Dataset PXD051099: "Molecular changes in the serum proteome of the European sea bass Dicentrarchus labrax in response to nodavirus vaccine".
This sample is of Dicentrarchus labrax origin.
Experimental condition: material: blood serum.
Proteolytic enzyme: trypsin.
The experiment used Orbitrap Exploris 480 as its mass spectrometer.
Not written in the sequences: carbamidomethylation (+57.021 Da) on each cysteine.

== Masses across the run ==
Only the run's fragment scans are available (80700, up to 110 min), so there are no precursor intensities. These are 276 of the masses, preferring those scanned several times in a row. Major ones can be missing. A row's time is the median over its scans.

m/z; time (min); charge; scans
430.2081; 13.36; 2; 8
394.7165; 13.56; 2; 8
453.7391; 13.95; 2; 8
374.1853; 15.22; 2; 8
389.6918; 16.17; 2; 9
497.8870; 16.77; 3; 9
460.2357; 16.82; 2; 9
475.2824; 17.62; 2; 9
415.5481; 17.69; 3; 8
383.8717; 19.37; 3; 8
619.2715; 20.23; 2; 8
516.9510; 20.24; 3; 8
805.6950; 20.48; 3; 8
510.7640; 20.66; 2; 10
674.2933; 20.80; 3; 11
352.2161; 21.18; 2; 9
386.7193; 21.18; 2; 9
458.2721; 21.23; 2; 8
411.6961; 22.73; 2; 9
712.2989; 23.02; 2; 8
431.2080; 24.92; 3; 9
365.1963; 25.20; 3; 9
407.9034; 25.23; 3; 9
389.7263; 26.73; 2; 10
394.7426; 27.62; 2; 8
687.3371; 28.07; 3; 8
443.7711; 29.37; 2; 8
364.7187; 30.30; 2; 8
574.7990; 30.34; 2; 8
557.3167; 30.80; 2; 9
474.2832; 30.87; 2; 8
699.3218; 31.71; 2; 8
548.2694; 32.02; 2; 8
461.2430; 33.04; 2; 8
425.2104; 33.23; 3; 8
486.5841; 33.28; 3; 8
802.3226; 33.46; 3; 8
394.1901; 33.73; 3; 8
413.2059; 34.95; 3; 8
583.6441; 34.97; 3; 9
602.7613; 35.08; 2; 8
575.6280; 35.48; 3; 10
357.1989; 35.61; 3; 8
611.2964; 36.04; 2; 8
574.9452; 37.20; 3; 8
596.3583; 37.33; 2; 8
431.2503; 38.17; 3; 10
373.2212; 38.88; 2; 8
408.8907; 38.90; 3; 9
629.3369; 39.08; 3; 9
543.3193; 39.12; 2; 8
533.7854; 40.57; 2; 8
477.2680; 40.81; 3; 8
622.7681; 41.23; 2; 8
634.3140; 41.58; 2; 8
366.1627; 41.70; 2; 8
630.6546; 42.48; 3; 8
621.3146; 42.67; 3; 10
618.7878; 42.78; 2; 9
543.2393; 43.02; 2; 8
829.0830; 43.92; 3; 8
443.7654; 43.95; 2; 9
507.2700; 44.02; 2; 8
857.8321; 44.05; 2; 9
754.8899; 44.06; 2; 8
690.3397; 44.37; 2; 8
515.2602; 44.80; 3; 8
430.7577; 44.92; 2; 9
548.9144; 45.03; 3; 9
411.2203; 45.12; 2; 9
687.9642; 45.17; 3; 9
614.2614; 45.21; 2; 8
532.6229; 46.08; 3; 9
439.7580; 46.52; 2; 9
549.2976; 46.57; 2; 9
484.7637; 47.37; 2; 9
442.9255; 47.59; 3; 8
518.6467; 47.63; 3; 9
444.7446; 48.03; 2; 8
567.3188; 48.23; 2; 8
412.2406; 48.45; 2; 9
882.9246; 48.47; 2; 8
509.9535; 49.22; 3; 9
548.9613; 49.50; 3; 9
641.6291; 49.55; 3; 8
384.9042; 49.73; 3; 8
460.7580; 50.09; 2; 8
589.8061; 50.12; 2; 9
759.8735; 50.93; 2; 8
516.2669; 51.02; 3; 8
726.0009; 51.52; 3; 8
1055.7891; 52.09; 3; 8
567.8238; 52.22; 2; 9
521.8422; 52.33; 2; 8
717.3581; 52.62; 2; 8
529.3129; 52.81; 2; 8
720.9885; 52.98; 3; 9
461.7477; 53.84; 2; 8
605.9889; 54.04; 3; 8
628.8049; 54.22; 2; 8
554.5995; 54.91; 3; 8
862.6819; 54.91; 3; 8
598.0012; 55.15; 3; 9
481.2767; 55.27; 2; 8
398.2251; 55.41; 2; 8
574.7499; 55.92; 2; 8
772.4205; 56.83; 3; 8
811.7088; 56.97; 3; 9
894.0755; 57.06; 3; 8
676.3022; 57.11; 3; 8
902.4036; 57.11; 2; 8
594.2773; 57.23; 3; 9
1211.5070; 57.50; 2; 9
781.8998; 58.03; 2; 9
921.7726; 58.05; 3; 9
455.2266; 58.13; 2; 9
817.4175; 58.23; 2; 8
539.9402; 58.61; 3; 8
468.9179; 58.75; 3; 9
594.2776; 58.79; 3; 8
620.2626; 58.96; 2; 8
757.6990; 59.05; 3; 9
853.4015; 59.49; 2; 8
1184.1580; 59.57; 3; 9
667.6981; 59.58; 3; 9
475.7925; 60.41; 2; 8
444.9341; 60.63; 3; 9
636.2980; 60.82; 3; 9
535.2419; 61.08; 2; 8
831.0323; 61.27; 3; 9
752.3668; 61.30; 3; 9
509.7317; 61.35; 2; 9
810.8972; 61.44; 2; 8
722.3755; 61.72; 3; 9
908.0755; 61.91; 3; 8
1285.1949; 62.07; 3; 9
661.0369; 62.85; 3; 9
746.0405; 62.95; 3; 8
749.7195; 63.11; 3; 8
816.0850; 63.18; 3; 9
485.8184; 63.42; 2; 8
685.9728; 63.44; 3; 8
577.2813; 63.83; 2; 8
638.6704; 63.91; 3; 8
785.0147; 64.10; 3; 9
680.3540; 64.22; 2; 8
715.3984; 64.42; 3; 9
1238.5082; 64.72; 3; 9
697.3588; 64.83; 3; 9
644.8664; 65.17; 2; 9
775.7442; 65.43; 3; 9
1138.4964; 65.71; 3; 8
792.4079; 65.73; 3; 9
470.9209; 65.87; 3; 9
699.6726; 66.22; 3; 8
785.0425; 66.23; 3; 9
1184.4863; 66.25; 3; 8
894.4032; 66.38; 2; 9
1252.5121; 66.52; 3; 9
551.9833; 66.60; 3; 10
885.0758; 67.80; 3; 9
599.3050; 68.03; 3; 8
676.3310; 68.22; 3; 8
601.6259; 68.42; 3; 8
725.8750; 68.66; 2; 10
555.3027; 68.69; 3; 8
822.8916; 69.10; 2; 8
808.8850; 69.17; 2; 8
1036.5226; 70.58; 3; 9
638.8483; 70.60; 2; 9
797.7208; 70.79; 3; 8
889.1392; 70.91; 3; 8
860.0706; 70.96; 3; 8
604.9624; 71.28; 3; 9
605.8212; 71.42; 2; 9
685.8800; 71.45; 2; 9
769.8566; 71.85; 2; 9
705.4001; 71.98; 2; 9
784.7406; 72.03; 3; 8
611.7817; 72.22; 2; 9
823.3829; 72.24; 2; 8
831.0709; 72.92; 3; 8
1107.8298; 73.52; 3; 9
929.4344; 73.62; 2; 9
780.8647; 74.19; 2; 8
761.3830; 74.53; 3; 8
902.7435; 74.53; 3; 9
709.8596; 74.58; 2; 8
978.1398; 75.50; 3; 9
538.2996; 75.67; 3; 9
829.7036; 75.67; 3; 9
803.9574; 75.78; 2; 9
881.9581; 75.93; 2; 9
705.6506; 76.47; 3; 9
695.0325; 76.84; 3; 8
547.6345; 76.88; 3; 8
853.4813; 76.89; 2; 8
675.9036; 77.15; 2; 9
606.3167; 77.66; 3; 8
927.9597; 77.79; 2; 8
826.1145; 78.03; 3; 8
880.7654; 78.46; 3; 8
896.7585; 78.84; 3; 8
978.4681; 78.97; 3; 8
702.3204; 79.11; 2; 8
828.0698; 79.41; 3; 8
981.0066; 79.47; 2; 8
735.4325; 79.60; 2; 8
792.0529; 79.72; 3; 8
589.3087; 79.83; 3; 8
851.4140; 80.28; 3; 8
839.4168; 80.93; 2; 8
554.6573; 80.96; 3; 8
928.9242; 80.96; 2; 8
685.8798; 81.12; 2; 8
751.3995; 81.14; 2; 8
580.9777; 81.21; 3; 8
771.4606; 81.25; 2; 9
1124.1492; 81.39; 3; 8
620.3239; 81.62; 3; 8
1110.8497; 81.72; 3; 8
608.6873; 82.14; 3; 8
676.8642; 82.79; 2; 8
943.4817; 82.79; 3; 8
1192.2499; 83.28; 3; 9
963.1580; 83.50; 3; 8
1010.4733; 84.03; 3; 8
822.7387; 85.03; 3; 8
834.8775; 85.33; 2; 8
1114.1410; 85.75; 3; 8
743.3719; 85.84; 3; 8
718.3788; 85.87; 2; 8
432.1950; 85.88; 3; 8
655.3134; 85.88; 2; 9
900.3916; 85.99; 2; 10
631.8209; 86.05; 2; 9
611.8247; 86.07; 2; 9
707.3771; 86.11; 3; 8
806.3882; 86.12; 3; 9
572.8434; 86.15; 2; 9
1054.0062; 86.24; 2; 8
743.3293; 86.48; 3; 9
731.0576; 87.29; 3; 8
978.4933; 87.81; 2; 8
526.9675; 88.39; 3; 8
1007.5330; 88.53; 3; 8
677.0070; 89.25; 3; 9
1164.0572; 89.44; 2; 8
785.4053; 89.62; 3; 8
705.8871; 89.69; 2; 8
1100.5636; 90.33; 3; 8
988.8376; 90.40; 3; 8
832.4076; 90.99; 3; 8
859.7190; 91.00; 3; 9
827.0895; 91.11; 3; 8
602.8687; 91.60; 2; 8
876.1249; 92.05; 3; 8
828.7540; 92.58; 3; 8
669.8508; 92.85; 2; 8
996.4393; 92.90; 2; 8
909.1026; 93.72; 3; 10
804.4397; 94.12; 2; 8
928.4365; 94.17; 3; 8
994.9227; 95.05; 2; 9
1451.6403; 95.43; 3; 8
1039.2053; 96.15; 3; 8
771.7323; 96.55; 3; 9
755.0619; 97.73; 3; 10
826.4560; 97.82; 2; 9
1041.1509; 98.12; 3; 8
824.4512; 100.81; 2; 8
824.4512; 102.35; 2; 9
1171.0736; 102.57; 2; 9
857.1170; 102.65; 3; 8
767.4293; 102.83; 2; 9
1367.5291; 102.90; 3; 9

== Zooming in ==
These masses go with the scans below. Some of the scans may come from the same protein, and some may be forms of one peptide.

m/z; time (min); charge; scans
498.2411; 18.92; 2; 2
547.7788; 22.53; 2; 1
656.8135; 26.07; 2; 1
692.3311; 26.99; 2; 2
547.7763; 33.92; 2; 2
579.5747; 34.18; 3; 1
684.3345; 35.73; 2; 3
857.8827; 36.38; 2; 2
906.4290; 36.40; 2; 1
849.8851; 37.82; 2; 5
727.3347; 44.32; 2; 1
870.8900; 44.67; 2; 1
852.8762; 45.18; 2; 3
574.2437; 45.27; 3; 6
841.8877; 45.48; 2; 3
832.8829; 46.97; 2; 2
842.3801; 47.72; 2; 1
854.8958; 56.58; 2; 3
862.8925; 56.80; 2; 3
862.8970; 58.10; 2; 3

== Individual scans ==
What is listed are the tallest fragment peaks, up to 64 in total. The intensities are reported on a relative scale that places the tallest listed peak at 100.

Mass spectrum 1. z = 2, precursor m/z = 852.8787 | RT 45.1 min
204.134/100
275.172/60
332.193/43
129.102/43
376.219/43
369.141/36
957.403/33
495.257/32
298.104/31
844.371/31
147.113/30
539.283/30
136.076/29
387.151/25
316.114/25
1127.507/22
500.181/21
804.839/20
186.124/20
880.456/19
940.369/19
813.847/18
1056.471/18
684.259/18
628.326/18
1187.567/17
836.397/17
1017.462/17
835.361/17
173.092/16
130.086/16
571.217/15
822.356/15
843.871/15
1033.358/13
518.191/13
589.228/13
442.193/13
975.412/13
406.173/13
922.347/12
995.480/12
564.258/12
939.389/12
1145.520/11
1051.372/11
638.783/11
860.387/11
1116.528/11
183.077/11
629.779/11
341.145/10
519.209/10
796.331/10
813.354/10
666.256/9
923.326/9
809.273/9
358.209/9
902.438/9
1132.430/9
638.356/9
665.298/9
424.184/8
Possible sequences:
1) EADAMAVDGGQVYTAGK, carrying a sodium ion in place of a proton (+21.982 Da) at an undetermined site (0.90)
Source protein: Serotransferrin (A0A8C4EEN9)
Assigned peaks:
129.102 y1-H2O
130.086 y1-NH3
136.076 imm(Y)
147.113 y1
173.092 a2
183.077 b2-H2O
186.124 y2-H2O
204.134 y2
275.172 y3
298.104 b3-H2O
316.114 b3
358.209 y4-H2O
369.141 b4-H2O
376.219 y4
387.151 b4
500.181 b5-H2O
518.191 b5
539.283 y5
571.217 b6-H2O
589.228 b6
638.356 y6
843.871 precursor-H2O++
844.371 precursor-NH3++
880.456 y9
1017.462 y10
1116.528 y11
1187.567 y12

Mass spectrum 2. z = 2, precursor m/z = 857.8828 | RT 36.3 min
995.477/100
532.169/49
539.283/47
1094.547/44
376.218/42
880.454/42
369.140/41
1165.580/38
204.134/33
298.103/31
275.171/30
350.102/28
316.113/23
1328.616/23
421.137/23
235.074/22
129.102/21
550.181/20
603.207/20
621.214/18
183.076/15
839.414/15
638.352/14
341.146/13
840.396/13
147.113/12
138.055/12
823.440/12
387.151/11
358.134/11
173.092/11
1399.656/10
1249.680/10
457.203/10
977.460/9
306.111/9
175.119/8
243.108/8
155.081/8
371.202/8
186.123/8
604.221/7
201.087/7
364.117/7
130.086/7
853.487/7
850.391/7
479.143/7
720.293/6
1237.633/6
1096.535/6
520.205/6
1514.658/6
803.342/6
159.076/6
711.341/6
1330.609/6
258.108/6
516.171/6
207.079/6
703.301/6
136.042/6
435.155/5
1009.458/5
Relative to scan 1, the neutral mass is about 10.01 Da heavier. Shared peaks include that scan's b4, y1, y2, y3, y4, y5, y6 and y9.
Possible sequences:
1) EADAM[+31.9898]AVDGGQVYTAGK (0.90)
Source protein: Serotransferrin (A0A8C4EEN9)
Assigned peaks:
129.102 y1-H2O
130.086 y1-NH3
147.113 y1
173.092 a2
183.076 b2-H2O
186.123 y2-H2O
201.087 b2
204.134 y2
207.079 internal AM[+31.9898]-CO
235.074 internal AM[+31.9898]
243.108 internal GGQ
258.108 internal ADA
275.171 y3
298.103 b3-H2O
306.111 internal AM[+31.9898]A
316.113 b3
350.102 internal DAM[+31.9898]
358.134 internal DGGQ
369.140 b4-H2O
376.218 y4
387.151 b4
421.137 internal ADAM[+31.9898]
532.169 b5-H2O
539.283 y5
550.181 b5
603.207 b6-H2O
621.214 b6
638.352 y6
720.293 b7
823.440 y8
880.454 y9
977.460 y10-H2O
995.477 y10
1094.547 y11
1165.580 y12
1328.616 y13
1399.656 y14

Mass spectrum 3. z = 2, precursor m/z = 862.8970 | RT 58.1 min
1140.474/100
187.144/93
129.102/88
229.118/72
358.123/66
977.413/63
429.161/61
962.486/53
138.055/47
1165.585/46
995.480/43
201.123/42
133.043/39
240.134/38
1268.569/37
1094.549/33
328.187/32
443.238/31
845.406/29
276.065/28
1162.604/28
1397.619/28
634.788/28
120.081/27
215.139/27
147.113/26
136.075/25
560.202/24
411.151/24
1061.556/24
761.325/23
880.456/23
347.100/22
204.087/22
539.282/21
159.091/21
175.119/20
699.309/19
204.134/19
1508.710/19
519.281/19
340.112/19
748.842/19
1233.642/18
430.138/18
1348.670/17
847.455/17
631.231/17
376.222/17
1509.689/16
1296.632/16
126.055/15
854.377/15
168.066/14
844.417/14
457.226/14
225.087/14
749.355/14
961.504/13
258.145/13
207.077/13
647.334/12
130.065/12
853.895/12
Against scan 2, the neutral mass is about 10.03 Da heavier. Shared peaks include that scan's y1, y2, y4, y5, y9, y10, y11 and y12. Moved by the same mass: scan 2's b5 to 560.202.
Possible sequences:
1) [+42.0106]-EADAMAVDGGQVYTAGK (0.85)
Source protein: Serotransferrin (A0A8C4EEN9)
Assigned peaks:
129.102 y1-H2O
136.075 imm(Y)
147.113 y1
204.134 y2
225.087 b2-H2O
258.145 y3-NH3
340.112 b3-H2O
358.123 b3
376.222 y4
411.151 b4-H2O
429.161 b4
539.282 y5
560.202 b5
853.895 precursor-H2O++
854.377 precursor-NH3++
880.456 y9
995.480 y10
1094.549 y11
1165.585 y12
1296.632 y13

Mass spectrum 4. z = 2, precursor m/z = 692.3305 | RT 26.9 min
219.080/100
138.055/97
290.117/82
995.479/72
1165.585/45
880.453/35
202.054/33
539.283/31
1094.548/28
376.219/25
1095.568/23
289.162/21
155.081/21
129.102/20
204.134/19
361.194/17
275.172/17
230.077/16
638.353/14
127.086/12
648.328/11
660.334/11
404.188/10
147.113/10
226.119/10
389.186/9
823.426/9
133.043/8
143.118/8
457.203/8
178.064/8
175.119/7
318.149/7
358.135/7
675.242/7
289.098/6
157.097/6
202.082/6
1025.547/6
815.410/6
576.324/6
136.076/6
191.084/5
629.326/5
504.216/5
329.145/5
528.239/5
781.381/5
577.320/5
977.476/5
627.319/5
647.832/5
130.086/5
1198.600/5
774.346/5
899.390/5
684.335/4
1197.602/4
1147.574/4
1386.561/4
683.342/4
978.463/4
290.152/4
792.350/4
Against scan 1, this peptide measures about 321.10 Da lighter. Recurring here: that scan's y1, y2, y3, y4, y5, y6 and y9.
Possible sequences:
1) AM[+15.9949]AVDGGQVYTAGK (0.99)
Source protein: Serotransferrin (A0A8C4EEN9)
Assigned peaks:
129.102 y1-H2O
130.086 y1-NH3
136.076 imm(Y)
147.113 y1
155.081 b2-CH4SO
191.084 a2
204.134 y2
219.080 b2
226.119 b3-CH4SO
230.077 internal DGG
275.172 y3
290.117 b3
318.149 internal M[+15.9949]AV
329.145 internal VDGG
358.135 internal DGGQ
361.194 a4
376.219 y4
389.186 b4
504.216 b5
539.283 y5
638.353 y6
660.334 precursor-CH4SO++
781.381 b9-CH4SO
823.426 y8
880.453 y9
977.476 y10-H2O
995.479 y10
1094.548 y11
1147.574 y12-H2O
1165.585 y12

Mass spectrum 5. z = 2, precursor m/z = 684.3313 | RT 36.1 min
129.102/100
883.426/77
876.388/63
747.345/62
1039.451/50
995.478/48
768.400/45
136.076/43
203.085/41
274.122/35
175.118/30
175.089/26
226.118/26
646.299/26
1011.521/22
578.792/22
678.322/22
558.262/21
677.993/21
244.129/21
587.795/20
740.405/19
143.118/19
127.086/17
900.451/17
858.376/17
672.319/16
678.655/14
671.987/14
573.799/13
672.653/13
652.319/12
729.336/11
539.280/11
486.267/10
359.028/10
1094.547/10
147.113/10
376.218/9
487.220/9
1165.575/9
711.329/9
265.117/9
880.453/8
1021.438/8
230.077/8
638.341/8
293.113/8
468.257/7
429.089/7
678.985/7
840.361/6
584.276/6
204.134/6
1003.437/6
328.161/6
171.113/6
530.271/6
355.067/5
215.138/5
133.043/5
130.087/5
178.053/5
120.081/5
Relative to scan 4, this peptide measures about 16.00 Da lighter. Shared peaks include that scan's y1, y2, y4, y5, y9, y10, y11 and y12. Shifted by that mass: that scan's b2 to 203.085, b3 to 274.122.
Possible sequences:
1) AMAVDGGQVYTAGK (0.99)
Source protein: Serotransferrin (A0A8C4EEN9)
Assigned peaks:
129.102 y1-H2O
130.087 y1-NH3
136.076 imm(Y)
147.113 y1
175.089 a2
203.085 b2
204.134 y2
230.077 internal DGG
274.122 b3
376.218 y4
539.280 y5
880.453 y9
995.478 y10
1094.547 y11
1165.575 y12

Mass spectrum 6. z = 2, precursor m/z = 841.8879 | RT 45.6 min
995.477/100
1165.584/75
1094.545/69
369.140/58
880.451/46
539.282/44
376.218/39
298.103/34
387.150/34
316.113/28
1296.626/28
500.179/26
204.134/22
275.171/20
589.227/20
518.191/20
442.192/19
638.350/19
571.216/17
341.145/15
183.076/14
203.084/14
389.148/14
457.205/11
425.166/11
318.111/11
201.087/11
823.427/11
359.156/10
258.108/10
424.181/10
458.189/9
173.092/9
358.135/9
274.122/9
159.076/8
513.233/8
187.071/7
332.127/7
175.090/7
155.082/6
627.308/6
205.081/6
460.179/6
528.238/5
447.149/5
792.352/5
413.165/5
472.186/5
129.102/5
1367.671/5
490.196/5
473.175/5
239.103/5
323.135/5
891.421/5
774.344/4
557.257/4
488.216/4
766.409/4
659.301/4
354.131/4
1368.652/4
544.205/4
Compared with scan 1, the neutral mass is about 21.98 Da lighter. Recurring here: scan 1's b5, b6, y2, y3, y4, y5, y6 and y9. Shifted by that mass: that scan's y10 to 995.477, y11 to 1094.545, y12 to 1165.584.
Possible sequences:
1) EADAMAVDGGQVYTAGK (0.99)
Source protein: Serotransferrin (A0A8C4EEN9)
Assigned peaks:
129.102 y1-H2O
159.076 internal AD-CO
173.092 a2
175.090 internal AM-CO
183.076 b2-H2O
187.071 internal AD
201.087 b2
203.084 internal AM
204.134 y2
258.108 internal ADA
274.122 internal AMA
275.171 y3
298.103 b3-H2O
316.113 b3
318.111 internal DAM
358.135 internal DGGQ
359.156 a4
369.140 b4-H2O
376.218 y4
387.150 b4
389.148 internal ADAM
490.196 a5
500.179 b5-H2O
518.191 b5
539.282 y5
571.216 b6-H2O
589.227 b6
638.350 y6
766.409 y7
823.427 y8
880.451 y9
995.477 y10
1094.545 y11
1165.584 y12
1296.626 y13
1367.671 y14

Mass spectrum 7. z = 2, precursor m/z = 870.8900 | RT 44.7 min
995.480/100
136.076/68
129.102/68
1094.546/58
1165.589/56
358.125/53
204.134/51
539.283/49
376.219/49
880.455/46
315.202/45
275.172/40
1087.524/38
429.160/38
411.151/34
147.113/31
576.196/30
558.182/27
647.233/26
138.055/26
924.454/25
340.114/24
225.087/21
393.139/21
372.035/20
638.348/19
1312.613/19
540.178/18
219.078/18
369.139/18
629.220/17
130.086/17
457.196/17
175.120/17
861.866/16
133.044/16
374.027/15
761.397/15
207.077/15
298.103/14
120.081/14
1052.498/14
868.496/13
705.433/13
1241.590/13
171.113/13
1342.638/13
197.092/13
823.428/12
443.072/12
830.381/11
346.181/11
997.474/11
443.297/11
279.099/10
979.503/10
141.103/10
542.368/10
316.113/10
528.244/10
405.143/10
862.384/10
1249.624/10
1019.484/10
Compared with scan 3, this peptide measures about 15.99 Da heavier. The peaks in common include that scan's y1, y2, y4, y5, y9, y10, y11 and y12. Moved by the same mass: that scan's b5 to 576.196, y13 to 1312.613.
Possible sequences:
1) [+42.0106]-EADAM[+15.9949]AVDGGQVYTAGK (0.50)
Source protein: Serotransferrin (A0A8C4EEN9), if the peptide is right
Assigned peaks:
129.102 y1-H2O
130.086 y1-NH3
136.076 imm(Y)
147.113 y1
171.113 internal AV
204.134 y2
219.078 internal AM[+15.9949]
225.087 b2-H2O
275.172 y3
340.114 b3-H2O
358.125 b3
376.219 y4
405.143 internal ADAM[+15.9949]
411.151 b4-H2O
429.160 b4
539.283 y5
558.182 b5-H2O
576.196 b5
629.220 b6-H2O
638.348 y6
647.233 b6
823.428 y8
862.384 precursor-NH3++
880.455 y9
995.480 y10
1094.546 y11
1165.589 y12
1312.613 y13

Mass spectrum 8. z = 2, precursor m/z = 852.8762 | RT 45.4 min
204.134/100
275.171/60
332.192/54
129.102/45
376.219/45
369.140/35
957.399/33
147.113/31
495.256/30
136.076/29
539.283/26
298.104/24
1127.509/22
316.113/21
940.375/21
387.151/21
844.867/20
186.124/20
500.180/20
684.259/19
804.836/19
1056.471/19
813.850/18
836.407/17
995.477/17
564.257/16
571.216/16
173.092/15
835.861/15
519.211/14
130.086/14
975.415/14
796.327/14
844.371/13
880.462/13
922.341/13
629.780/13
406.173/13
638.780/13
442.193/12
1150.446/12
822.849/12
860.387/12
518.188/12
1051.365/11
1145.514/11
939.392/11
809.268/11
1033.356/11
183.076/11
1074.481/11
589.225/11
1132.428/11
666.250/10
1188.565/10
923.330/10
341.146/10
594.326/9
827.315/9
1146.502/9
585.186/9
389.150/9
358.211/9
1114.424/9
The same precursor as scan 1 and at about the same time. Shared peaks include scan 1's b4, b5, b6, y1, y2, y3, y4 and y5.
Possible sequences:
1) EADAMAVDGGQVYTAGK with a sodium ion in place of a proton (+21.982 Da); the site is not settled (0.90)
Source protein: Serotransferrin (A0A8C4EEN9)
Assigned peaks:
129.102 y1-H2O
130.086 y1-NH3
136.076 imm(Y)
147.113 y1
173.092 a2
183.076 b2-H2O
186.124 y2-H2O
204.134 y2
275.171 y3
298.104 b3-H2O
316.113 b3
358.211 y4-H2O
369.140 b4-H2O
376.219 y4
387.151 b4
389.150 internal ADAM
500.180 b5-H2O
518.188 b5
539.283 y5
571.216 b6-H2O
589.225 b6
844.371 precursor-NH3++
844.867 precursor-NH3++ M+1

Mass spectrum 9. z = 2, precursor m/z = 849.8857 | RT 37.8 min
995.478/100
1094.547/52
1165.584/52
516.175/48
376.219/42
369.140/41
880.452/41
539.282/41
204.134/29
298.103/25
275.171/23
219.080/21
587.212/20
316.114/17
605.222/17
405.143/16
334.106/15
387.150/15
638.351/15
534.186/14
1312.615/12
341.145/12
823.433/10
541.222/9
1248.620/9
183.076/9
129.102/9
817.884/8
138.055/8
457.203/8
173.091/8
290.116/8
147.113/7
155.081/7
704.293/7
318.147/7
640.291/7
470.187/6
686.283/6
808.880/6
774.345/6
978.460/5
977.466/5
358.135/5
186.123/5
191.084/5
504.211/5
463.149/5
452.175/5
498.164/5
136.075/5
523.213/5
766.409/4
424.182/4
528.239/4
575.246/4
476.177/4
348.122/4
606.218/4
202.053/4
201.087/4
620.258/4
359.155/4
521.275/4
Compared with scan 6, the neutral mass is about 16.00 Da heavier. Recurring here: scan 6's y5, y6, y7, y8, y9, y10, y11 and y12. Shifted by that mass: scan 6's b5 to 534.186, b6 to 605.222, y13 to 1312.615.
Possible sequences:
1) EADAM[+15.9949]AVDGGQVYTAGK (0.99)
Source protein: Serotransferrin (A0A8C4EEN9)
Assigned peaks:
129.102 y1-H2O
136.075 imm(Y)
147.113 y1
173.091 a2
183.076 b2-H2O
186.123 y2-H2O
191.084 internal AM[+15.9949]-CO
201.087 b2
204.134 y2
219.080 internal AM[+15.9949]
275.171 y3
290.116 internal AM[+15.9949]A
298.103 b3-H2O
316.114 b3
318.147 internal M[+15.9949]AV
334.106 internal DAM[+15.9949]
358.135 internal DGGQ
359.155 a4
369.140 b4-H2O
376.219 y4
387.150 b4
405.143 internal ADAM[+15.9949]
470.187 b5-CH4SO
516.175 b5-H2O
521.275 y5-H2O
534.186 b5
539.282 y5
541.222 b6-CH4SO
587.212 b6-H2O
605.222 b6
638.351 y6
640.291 b7-CH4SO
686.283 b7-H2O
704.293 b7
766.409 y7
817.884 precursor-CH4SO++
823.433 y8
880.452 y9
977.466 y10-H2O
978.460 y10-NH3
995.478 y10
1094.547 y11
1165.584 y12
1248.620 y13-CH4SO
1312.615 y13

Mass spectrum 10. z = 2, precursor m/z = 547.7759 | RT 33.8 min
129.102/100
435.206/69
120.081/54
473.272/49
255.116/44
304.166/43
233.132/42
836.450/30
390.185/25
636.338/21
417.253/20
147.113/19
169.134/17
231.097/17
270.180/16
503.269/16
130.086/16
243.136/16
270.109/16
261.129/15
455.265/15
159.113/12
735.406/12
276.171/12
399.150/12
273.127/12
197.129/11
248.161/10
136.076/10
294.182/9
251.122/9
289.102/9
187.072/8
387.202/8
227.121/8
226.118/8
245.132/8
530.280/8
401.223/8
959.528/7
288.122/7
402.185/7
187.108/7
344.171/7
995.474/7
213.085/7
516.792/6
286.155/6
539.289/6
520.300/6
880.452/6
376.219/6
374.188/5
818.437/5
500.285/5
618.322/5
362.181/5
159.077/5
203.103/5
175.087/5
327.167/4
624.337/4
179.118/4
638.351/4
Compared with scan 5, this peptide measures about 273.11 Da lighter. Recurring here: scan 5's y1, y4, y9 and y10.
Possible sequences:
1) VDGGQVYTAGK (0.90)
Source protein: Serotransferrin (A0A8C4EEN9)
Assigned peaks:
129.102 y1-H2O
130.086 y1-NH3
136.076 imm(Y)
147.113 y1
187.108 a2
376.219 y4
638.351 y6
880.452 y9
995.474 y10

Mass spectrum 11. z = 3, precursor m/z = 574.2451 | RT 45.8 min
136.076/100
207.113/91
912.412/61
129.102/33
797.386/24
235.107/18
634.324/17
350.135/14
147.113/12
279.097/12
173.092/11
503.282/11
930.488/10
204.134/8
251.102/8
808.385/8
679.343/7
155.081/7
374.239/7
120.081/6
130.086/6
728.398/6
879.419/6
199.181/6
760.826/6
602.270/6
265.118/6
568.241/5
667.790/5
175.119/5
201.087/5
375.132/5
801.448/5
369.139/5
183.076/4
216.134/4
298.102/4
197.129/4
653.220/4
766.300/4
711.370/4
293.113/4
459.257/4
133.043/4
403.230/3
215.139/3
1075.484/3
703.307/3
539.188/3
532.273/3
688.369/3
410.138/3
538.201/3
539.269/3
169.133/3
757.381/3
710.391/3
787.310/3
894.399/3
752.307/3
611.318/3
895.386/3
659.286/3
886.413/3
Possible sequences:
1) EADAMAVDGGQVYTAGK with a potassium ion in place of a proton (+37.956 Da) (unlocalised) (0.40)
Source protein: Serotransferrin (A0A8C4EEN9), if the peptide is right
Assigned peaks:
129.102 y1-H2O
130.086 y1-NH3
136.076 imm(Y)
147.113 y1
173.092 a2
183.076 b2-H2O
201.087 b2
204.134 y2
298.102 b3-H2O
369.139 b4-H2O
568.241 precursor-H2O+++
602.270 y12++
659.286 y13-NH3++
667.790 y13++
703.307 y14++
752.307 y15-NH3++
760.826 y15++

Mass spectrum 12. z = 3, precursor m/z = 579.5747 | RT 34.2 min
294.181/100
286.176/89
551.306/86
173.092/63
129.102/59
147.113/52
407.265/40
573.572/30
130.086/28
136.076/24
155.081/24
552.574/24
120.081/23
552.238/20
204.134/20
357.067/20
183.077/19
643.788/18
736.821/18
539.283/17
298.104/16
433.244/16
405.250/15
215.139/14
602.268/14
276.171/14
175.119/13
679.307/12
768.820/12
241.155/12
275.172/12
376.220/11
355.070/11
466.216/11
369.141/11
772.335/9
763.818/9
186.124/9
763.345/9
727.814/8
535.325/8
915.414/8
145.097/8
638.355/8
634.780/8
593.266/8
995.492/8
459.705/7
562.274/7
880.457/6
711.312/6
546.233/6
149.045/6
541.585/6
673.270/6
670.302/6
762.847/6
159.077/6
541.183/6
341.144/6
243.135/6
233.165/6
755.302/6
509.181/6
Relative to scan 9, this peptide measures about 37.95 Da heavier. The peaks in common include that scan's y1, y2, y3, y4, y5, y6 and y9.
Possible sequences:
1) EADAM[+15.9949]AVDGGQVYTAGK and a calcium ion in place of two protons (+37.947 Da), position not fixed by the fragments (0.90)
Source protein: Serotransferrin (A0A8C4EEN9)
Assigned peaks:
129.102 y1-H2O
130.086 y1-NH3
136.076 imm(Y)
147.113 y1
173.092 a2
183.077 b2-H2O
186.124 y2-H2O
204.134 y2
275.172 y3
298.104 b3-H2O
369.141 b4-H2O
376.220 y4
539.283 y5
573.572 precursor-H2O+++
593.266 y12-H2O++
602.268 y12++
638.355 y6
679.307 y14-CH4SO++
711.312 y14++
736.821 y15-CH4SO++
768.820 y15++
880.457 y9

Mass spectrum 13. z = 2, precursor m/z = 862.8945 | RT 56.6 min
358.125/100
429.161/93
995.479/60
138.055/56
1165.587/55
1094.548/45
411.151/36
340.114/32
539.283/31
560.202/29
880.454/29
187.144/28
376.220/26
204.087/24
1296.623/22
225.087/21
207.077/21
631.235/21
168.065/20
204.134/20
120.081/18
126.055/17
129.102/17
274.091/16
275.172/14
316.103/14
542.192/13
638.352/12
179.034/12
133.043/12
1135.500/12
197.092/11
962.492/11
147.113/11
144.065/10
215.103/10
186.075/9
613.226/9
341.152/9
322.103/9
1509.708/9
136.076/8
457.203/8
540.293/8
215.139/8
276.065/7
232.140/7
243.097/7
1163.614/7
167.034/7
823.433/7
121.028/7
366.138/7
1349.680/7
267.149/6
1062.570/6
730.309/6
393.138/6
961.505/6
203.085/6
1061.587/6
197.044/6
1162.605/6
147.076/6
The same precursor as scan 3. Shared peaks include that scan's y2, y4, y5, y9, y10, y11, y12 and y13.
Possible sequences:
1) [+42.0106]-EADAMAVDGGQVYTAGK (0.65)
Source protein: Serotransferrin (A0A8C4EEN9), if the peptide is right
Assigned peaks:
129.102 y1-H2O
136.076 imm(Y)
144.065 a1
147.113 y1
203.085 internal AM
204.134 y2
215.103 a2
225.087 b2-H2O
243.097 b2
275.172 y3
340.114 b3-H2O
358.125 b3
376.220 y4
411.151 b4-H2O
429.161 b4
539.283 y5
542.192 b5-H2O
560.202 b5
613.226 b6-H2O
631.235 b6
638.352 y6
730.309 b7
823.433 y8
880.454 y9
995.479 y10
1094.548 y11
1165.587 y12
1296.623 y13

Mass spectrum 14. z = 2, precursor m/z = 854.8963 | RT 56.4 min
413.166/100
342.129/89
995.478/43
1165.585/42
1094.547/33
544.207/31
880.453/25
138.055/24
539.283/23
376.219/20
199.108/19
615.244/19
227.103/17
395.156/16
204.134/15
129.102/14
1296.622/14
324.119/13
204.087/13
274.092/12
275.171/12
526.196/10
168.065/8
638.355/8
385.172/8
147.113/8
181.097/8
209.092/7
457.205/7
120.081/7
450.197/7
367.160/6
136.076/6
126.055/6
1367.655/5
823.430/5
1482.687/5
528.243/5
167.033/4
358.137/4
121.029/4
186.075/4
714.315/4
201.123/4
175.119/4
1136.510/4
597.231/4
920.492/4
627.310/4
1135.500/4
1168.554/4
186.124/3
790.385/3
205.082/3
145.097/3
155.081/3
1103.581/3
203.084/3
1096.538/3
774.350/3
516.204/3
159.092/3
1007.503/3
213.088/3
Against scan 6, the neutral mass is about 26.02 Da heavier. Recurring here: scan 6's y6, y8, y9, y10, y11, y12, y13 and y14. Moved by the same mass: that scan's b2 to 227.103, b3 to 342.129, b4 to 413.166, b5 to 544.207, b6 to 615.244.
Possible sequences:
1) [+26.0157]-EADAMAVDGGQVYTAGK (0.75)
Source protein: Serotransferrin (A0A8C4EEN9), if the peptide is right
Assigned peaks:
129.102 y1-H2O
136.076 imm(Y)
147.113 y1
186.124 y2-H2O
199.108 a2
203.084 internal AM
204.134 y2
209.092 b2-H2O
227.103 b2
275.171 y3
324.119 b3-H2O
342.129 b3
358.137 internal DGGQ
376.219 y4
385.172 a4
395.156 b4-H2O
413.166 b4
526.196 b5-H2O
539.283 y5
544.207 b5
597.231 b6-H2O
615.244 b6
638.355 y6
714.315 b7
823.430 y8
880.453 y9
995.478 y10
1094.547 y11
1165.585 y12
1296.622 y13
1367.655 y14
1482.687 y15

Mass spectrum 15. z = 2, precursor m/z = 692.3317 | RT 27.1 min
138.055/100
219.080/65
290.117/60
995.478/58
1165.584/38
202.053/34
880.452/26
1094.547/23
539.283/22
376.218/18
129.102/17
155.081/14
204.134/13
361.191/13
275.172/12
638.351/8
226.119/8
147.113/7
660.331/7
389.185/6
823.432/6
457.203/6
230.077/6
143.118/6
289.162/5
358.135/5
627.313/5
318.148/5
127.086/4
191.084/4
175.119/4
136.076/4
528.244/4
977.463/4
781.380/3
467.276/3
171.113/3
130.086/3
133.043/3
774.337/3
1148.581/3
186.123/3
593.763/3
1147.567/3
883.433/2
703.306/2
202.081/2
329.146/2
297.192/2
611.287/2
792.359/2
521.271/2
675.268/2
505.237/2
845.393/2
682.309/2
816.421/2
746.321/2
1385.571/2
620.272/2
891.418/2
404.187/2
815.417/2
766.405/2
The same precursor as scan 4 and at about the same time. Recurring here: that scan's y4, y5, y6, y8, y9, y10, y11 and y12.
Possible sequences:
1) AM[+15.9949]AVDGGQVYTAGK (0.99)
Source protein: Serotransferrin (A0A8C4EEN9)
Assigned peaks:
129.102 y1-H2O
130.086 y1-NH3
136.076 imm(Y)
143.118 internal AV-CO
147.113 y1
155.081 b2-CH4SO
171.113 internal AV
186.123 y2-H2O
191.084 a2
204.134 y2
219.080 b2
226.119 b3-CH4SO
230.077 internal DGG
275.172 y3
290.117 b3
318.148 internal M[+15.9949]AV
329.146 internal VDGG
358.135 internal DGGQ
361.191 a4
376.218 y4
389.185 b4
521.271 y5-H2O
539.283 y5
638.351 y6
660.331 precursor-CH4SO++
746.321 b8
766.405 y7
781.380 b9-CH4SO
823.432 y8
880.452 y9
977.463 y10-H2O
995.478 y10
1094.547 y11
1147.567 y12-H2O
1165.584 y12

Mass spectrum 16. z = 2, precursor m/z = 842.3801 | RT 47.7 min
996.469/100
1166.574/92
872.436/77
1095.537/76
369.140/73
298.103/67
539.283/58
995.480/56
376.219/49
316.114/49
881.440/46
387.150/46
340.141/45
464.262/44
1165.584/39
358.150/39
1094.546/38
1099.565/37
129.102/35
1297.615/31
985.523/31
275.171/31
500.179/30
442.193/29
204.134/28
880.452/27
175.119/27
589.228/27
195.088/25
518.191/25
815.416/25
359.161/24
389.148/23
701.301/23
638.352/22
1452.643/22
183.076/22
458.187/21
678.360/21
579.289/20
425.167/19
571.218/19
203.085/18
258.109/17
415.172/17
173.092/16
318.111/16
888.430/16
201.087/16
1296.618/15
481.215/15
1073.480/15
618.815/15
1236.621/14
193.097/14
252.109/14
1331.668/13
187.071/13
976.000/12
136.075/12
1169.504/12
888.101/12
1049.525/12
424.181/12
Relative to scan 6, the neutral mass is about 0.98 Da heavier. The peaks in common include that scan's b4, b5, b6, y2, y3, y4, y5 and y6. Shifted by that mass: that scan's y9 to 881.440, y10 to 996.469, y11 to 1095.537, y12 to 1166.574, y13 to 1297.615.
Possible sequences:
1) EADAMAVDGGQ[+0.9840]VYTAGK (0.95)
Source protein: Serotransferrin (A0A8C4EEN9)
Assigned peaks:
129.102 y1-H2O
136.075 imm(Y)
173.092 a2
183.076 b2-H2O
187.071 internal AD
201.087 b2
203.085 internal AM
204.134 y2
258.109 internal ADA
275.171 y3
298.103 b3-H2O
316.114 b3
318.111 internal DAM
369.140 b4-H2O
376.219 y4
387.150 b4
389.148 internal ADAM
500.179 b5-H2O
518.191 b5
539.283 y5
571.218 b6-H2O
589.228 b6
638.352 y6
881.440 y9
996.469 y10
1095.537 y11
1166.574 y12
1297.615 y13

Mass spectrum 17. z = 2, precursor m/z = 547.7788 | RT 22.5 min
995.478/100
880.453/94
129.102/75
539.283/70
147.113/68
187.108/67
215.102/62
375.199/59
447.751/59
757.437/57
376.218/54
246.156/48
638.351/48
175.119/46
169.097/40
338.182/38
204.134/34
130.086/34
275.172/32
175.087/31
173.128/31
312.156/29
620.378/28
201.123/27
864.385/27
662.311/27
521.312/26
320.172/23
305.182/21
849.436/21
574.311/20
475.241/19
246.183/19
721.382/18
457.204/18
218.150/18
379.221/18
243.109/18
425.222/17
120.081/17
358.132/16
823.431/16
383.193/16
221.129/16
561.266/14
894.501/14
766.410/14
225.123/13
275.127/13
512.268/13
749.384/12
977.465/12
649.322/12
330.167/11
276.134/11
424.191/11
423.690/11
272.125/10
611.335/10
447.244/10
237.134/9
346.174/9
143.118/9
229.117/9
Same precursor as scan 10, but 11 min earlier. Recurring here: scan 10's y1, y4, y6, y9 and y10.
Possible sequences:
1) VDGGQVYTAGK (0.99)
Source protein: Serotransferrin (A0A8C4EEN9)
Assigned peaks:
129.102 y1-H2O
130.086 y1-NH3
147.113 y1
187.108 a2
204.134 y2
215.102 b2
243.109 internal GGQ
272.125 b3
275.172 y3
375.199 y7-NH3++
376.218 y4
457.204 b5
539.283 y5
638.351 y6
749.384 y7-NH3
766.410 y7
823.431 y8
880.453 y9
977.465 y10-H2O
995.478 y10

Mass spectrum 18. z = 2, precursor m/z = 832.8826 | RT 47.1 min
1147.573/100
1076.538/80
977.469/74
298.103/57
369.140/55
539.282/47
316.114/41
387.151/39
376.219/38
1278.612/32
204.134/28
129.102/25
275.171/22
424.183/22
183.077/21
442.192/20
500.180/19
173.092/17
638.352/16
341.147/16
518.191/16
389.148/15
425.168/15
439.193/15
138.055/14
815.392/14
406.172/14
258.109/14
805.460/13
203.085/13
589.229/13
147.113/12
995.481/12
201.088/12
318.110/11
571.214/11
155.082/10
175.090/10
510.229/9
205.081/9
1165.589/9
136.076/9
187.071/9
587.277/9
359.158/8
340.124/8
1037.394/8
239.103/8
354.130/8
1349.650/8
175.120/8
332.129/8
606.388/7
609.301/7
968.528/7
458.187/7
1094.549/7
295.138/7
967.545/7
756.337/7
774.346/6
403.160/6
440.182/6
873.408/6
Compared with scan 6, this peptide measures about 18.01 Da lighter. The peaks in common include that scan's b4, b5, b6, y2, y3, y4, y5 and y6. Moved by the same mass: that scan's y10 to 977.469, y11 to 1076.538, y12 to 1147.573, y13 to 1278.612, y14 to 1349.650.
Possible sequences:
1) EADAMAVD[-18.0106]GGQVYTAGK (0.85)
Source protein: Serotransferrin (A0A8C4EEN9)
Assigned peaks:
129.102 y1-H2O
136.076 imm(Y)
147.113 y1
173.092 a2
175.090 internal AM-CO
183.077 b2-H2O
187.071 internal AD
201.088 b2
203.085 internal AM
204.134 y2
258.109 internal ADA
275.171 y3
298.103 b3-H2O
316.114 b3
318.110 internal DAM
340.124 internal D[-18.0106]GGQ
359.158 a4
369.140 b4-H2O
376.219 y4
387.151 b4
389.148 internal ADAM
500.180 b5-H2O
518.191 b5
539.282 y5
571.214 b6-H2O
589.229 b6
638.352 y6
977.469 y10
1076.538 y11
1147.573 y12
1278.612 y13
1349.650 y14

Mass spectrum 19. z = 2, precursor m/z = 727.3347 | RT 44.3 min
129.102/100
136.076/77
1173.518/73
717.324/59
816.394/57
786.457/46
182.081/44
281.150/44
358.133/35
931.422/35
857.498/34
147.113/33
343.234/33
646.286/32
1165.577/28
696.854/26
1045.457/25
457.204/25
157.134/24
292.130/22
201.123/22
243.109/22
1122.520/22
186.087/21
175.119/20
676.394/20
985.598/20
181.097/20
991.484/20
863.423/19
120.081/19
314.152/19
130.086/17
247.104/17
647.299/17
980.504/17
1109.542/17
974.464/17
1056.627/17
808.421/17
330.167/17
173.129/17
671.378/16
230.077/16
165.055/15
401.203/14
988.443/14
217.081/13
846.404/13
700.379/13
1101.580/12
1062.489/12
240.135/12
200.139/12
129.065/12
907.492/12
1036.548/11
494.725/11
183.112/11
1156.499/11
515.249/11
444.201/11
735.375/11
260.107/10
Possible sequences:
1) KEADAMAVDGGQVY (0.99)
Source protein: Serotransferrin (A0A8C4EEN9)
Assigned peaks:
136.076 imm(Y)
182.081 y1
230.077 internal DGG
240.135 b2-H2O
243.109 internal GGQ
281.150 y2
358.133 internal DGGQ
457.204 b9-H2O++
494.725 b10++
515.249 b5
646.286 b6
717.324 b7
816.394 b8
931.422 b9
988.443 b10
1045.457 b11
1156.499 b12-NH3
1173.518 b12

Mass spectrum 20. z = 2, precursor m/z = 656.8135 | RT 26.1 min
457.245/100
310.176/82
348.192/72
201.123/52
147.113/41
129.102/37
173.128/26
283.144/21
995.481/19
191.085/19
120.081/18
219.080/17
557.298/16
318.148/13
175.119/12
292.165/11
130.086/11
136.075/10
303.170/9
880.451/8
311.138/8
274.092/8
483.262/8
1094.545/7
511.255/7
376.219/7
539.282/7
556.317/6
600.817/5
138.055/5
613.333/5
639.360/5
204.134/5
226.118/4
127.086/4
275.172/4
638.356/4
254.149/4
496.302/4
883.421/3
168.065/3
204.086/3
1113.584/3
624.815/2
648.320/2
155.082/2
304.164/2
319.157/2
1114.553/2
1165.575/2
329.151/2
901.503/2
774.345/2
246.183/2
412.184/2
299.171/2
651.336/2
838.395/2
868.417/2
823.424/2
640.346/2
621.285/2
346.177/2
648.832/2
Against scan 4, this peptide measures about 71.03 Da lighter. Shared peaks include that scan's y4, y5, y6, y8, y9, y10, y11 and y12. Shifted by that mass: that scan's b3 to 219.080 (b2 here), b4 to 318.148 (b3 here).
Possible sequences:
1) M[+15.9949]AVDGGQVYTAGK (0.99)
Source protein: Serotransferrin (A0A8C4EEN9)
Assigned peaks:
129.102 y1-H2O
130.086 y1-NH3
136.075 imm(Y)
147.113 y1
155.082 b2-CH4SO
191.085 a2
204.134 y2
219.080 b2
254.149 b3-CH4SO
275.172 y3
318.148 b3
376.219 y4
539.282 y5
624.815 precursor-CH4SO++
638.356 y6
774.345 b8
823.424 y8
880.451 y9
995.481 y10
1094.545 y11
1165.575 y12

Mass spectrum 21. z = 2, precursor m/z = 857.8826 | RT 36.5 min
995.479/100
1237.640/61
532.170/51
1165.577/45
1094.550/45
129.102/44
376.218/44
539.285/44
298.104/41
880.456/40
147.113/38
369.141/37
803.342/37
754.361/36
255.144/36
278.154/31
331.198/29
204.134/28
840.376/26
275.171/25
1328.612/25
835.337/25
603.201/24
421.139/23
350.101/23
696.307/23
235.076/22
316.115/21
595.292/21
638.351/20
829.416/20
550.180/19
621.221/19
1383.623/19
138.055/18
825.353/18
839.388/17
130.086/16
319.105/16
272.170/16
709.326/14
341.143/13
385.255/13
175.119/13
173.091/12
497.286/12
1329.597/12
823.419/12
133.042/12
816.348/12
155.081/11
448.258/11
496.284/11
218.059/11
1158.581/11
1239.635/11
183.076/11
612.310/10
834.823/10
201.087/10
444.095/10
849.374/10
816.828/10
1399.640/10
Same precursor as scan 2 and at about the same time. Shared peaks include that scan's y5, y6, y9, y10, y11, y12, y13 and y14.
Possible sequences:
1) EADAM[+31.9898]AVDGGQVYTAGK (0.90)
Source protein: Serotransferrin (A0A8C4EEN9)
Assigned peaks:
129.102 y1-H2O
130.086 y1-NH3
147.113 y1
173.091 a2
183.076 b2-H2O
201.087 b2
204.134 y2
235.076 internal AM[+31.9898]
275.171 y3
298.104 b3-H2O
316.115 b3
350.101 internal DAM[+31.9898]
369.141 b4-H2O
376.218 y4
421.139 internal ADAM[+31.9898]
532.170 b5-H2O
539.285 y5
550.180 b5
603.201 b6-H2O
621.221 b6
638.351 y6
823.419 y8
849.374 precursor-NH3++
880.456 y9
995.479 y10
1094.550 y11
1165.577 y12
1328.612 y13
1399.640 y14

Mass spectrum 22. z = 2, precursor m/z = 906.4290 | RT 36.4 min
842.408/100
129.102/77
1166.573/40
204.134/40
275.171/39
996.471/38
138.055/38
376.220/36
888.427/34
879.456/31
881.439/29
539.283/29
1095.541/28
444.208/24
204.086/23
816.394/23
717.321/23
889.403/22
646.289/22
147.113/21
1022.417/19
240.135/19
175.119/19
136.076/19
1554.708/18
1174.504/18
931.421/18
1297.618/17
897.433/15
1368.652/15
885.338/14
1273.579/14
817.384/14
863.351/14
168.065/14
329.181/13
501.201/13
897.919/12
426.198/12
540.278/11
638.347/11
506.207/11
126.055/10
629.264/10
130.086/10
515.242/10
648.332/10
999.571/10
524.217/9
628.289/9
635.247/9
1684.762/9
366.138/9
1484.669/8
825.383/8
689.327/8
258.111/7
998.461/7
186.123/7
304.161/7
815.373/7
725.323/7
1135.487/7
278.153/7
Compared with scan 16, this peptide measures about 128.10 Da heavier. The peaks in common include scan 16's y4, y5, y6, y9, y10, y11, y12 and y13. Shifted by that mass: that scan's b2 to 329.181 (b3 here), b3 to 444.208 (b4 here), b4 to 515.242 (b5 here), b5 to 646.289 (b6 here), b6 to 717.321 (b7 here).
Possible sequences:
1) KEADAMAVDGGQ[+0.9840]VYTAGK (0.95)
Source protein: Serotransferrin (A0A8C4EEN9)
Assigned peaks:
129.102 y1-H2O
130.086 y1-NH3
136.076 imm(Y)
147.113 y1
186.123 y2-H2O
204.134 y2
240.135 b2-H2O
258.111 internal ADA
275.171 y3
329.181 b3
376.220 y4
426.198 b4-H2O
444.208 b4
515.242 b5
539.283 y5
628.289 b13-H2O++
629.264 b6-NH3
638.347 y6
646.289 b6
689.327 a7
717.321 b7
816.394 b8
881.439 y9
897.433 precursor-H2O++
897.919 precursor-NH3++
931.421 b9
996.471 y10
1095.541 y11
1166.573 y12
1174.504 b12
1273.579 b13
1297.618 y13
1368.652 y14
1554.708 y16

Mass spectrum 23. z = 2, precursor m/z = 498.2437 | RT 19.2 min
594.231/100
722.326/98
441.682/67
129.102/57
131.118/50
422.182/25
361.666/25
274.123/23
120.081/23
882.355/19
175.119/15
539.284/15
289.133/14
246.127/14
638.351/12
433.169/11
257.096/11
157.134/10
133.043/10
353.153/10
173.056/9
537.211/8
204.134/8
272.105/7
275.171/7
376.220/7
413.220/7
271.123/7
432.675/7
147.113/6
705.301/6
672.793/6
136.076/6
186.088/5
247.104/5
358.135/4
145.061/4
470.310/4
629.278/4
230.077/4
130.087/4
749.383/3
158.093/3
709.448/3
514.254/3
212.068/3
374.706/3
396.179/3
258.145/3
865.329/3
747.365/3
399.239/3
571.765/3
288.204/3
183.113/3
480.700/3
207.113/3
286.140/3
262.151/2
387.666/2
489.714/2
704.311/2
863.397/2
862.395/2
Relative to scan 10, the neutral mass is about 99.06 Da lighter. Shared peaks include that scan's y1, y4 and y6.
Possible sequences:
1) DGGQVYTAGK (0.90)
Source protein: Serotransferrin (A0A8C4EEN9)
Assigned peaks:
129.102 y1-H2O
130.087 y1-NH3
136.076 imm(Y)
145.061 a2
147.113 y1
173.056 b2
204.134 y2
212.068 b3-H2O
230.077 b3
258.145 y3-NH3
275.171 y3
358.135 b4
374.706 y7-H2O++
376.220 y4
539.284 y5
638.351 y6
749.383 y7-NH3

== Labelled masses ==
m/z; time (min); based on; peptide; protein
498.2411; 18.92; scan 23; DGGQVYTAGK; Serotransferrin (A0A8C4EEN9)
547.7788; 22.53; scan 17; VDGGQVYTAGK; Serotransferrin (A0A8C4EEN9)
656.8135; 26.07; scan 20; M[+15.9949]AVDGGQVYTAGK; Serotransferrin (A0A8C4EEN9)
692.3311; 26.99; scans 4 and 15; AM[+15.9949]AVDGGQVYTAGK; Serotransferrin (A0A8C4EEN9)
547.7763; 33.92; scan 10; VDGGQVYTAGK; Serotransferrin (A0A8C4EEN9)
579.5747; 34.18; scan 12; EADAM[+15.9949]AVDGGQVYTAGK, carrying a calcium ion in place of two protons (+37.947 Da) at an undetermined site; Serotransferrin (A0A8C4EEN9)
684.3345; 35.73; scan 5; AMAVDGGQVYTAGK; Serotransferrin (A0A8C4EEN9)
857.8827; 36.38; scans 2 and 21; EADAM[+31.9898]AVDGGQVYTAGK; Serotransferrin (A0A8C4EEN9)
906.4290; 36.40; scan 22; KEADAMAVDGGQ[+0.9840]VYTAGK; Serotransferrin (A0A8C4EEN9)
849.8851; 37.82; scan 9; EADAM[+15.9949]AVDGGQVYTAGK; Serotransferrin (A0A8C4EEN9)
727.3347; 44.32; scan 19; KEADAMAVDGGQVY; Serotransferrin (A0A8C4EEN9)
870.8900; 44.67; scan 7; [+42.0106]-EADAM[+15.9949]AVDGGQVYTAGK (uncertain); Serotransferrin (A0A8C4EEN9), if the peptide is right
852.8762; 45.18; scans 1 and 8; EADAMAVDGGQVYTAGK with a sodium ion in place of a proton (+21.982 Da) (unlocalised); Serotransferrin (A0A8C4EEN9)
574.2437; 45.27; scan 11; EADAMAVDGGQVYTAGK + a potassium ion in place of a proton (+37.956 Da) (site open) (only a guess); Serotransferrin (A0A8C4EEN9), if the peptide is right
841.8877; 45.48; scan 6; EADAMAVDGGQVYTAGK; Serotransferrin (A0A8C4EEN9)
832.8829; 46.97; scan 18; EADAMAVD[-18.0106]GGQVYTAGK; Serotransferrin (A0A8C4EEN9)
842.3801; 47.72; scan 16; EADAMAVDGGQ[+0.9840]VYTAGK; Serotransferrin (A0A8C4EEN9)
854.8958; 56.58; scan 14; [+26.0157]-EADAMAVDGGQVYTAGK (uncertain); Serotransferrin (A0A8C4EEN9), if the peptide is right
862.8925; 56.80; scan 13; [+42.0106]-EADAMAVDGGQVYTAGK (uncertain); Serotransferrin (A0A8C4EEN9), if the peptide is right
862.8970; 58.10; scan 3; [+42.0106]-EADAMAVDGGQVYTAGK; Serotransferrin (A0A8C4EEN9)

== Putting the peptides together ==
- Scans 1, 2, 3, 4, 5, 6, 8, 9, 10, 12, 15, 16, 17, 18, 19, 20, 21, 22 and 23: 7 peptides of Serotransferrin (A0A8C4EEN9). These scans cover residues 387-404 of its 685 residues. Scans 7, 11, 13 and 14 may belong here too.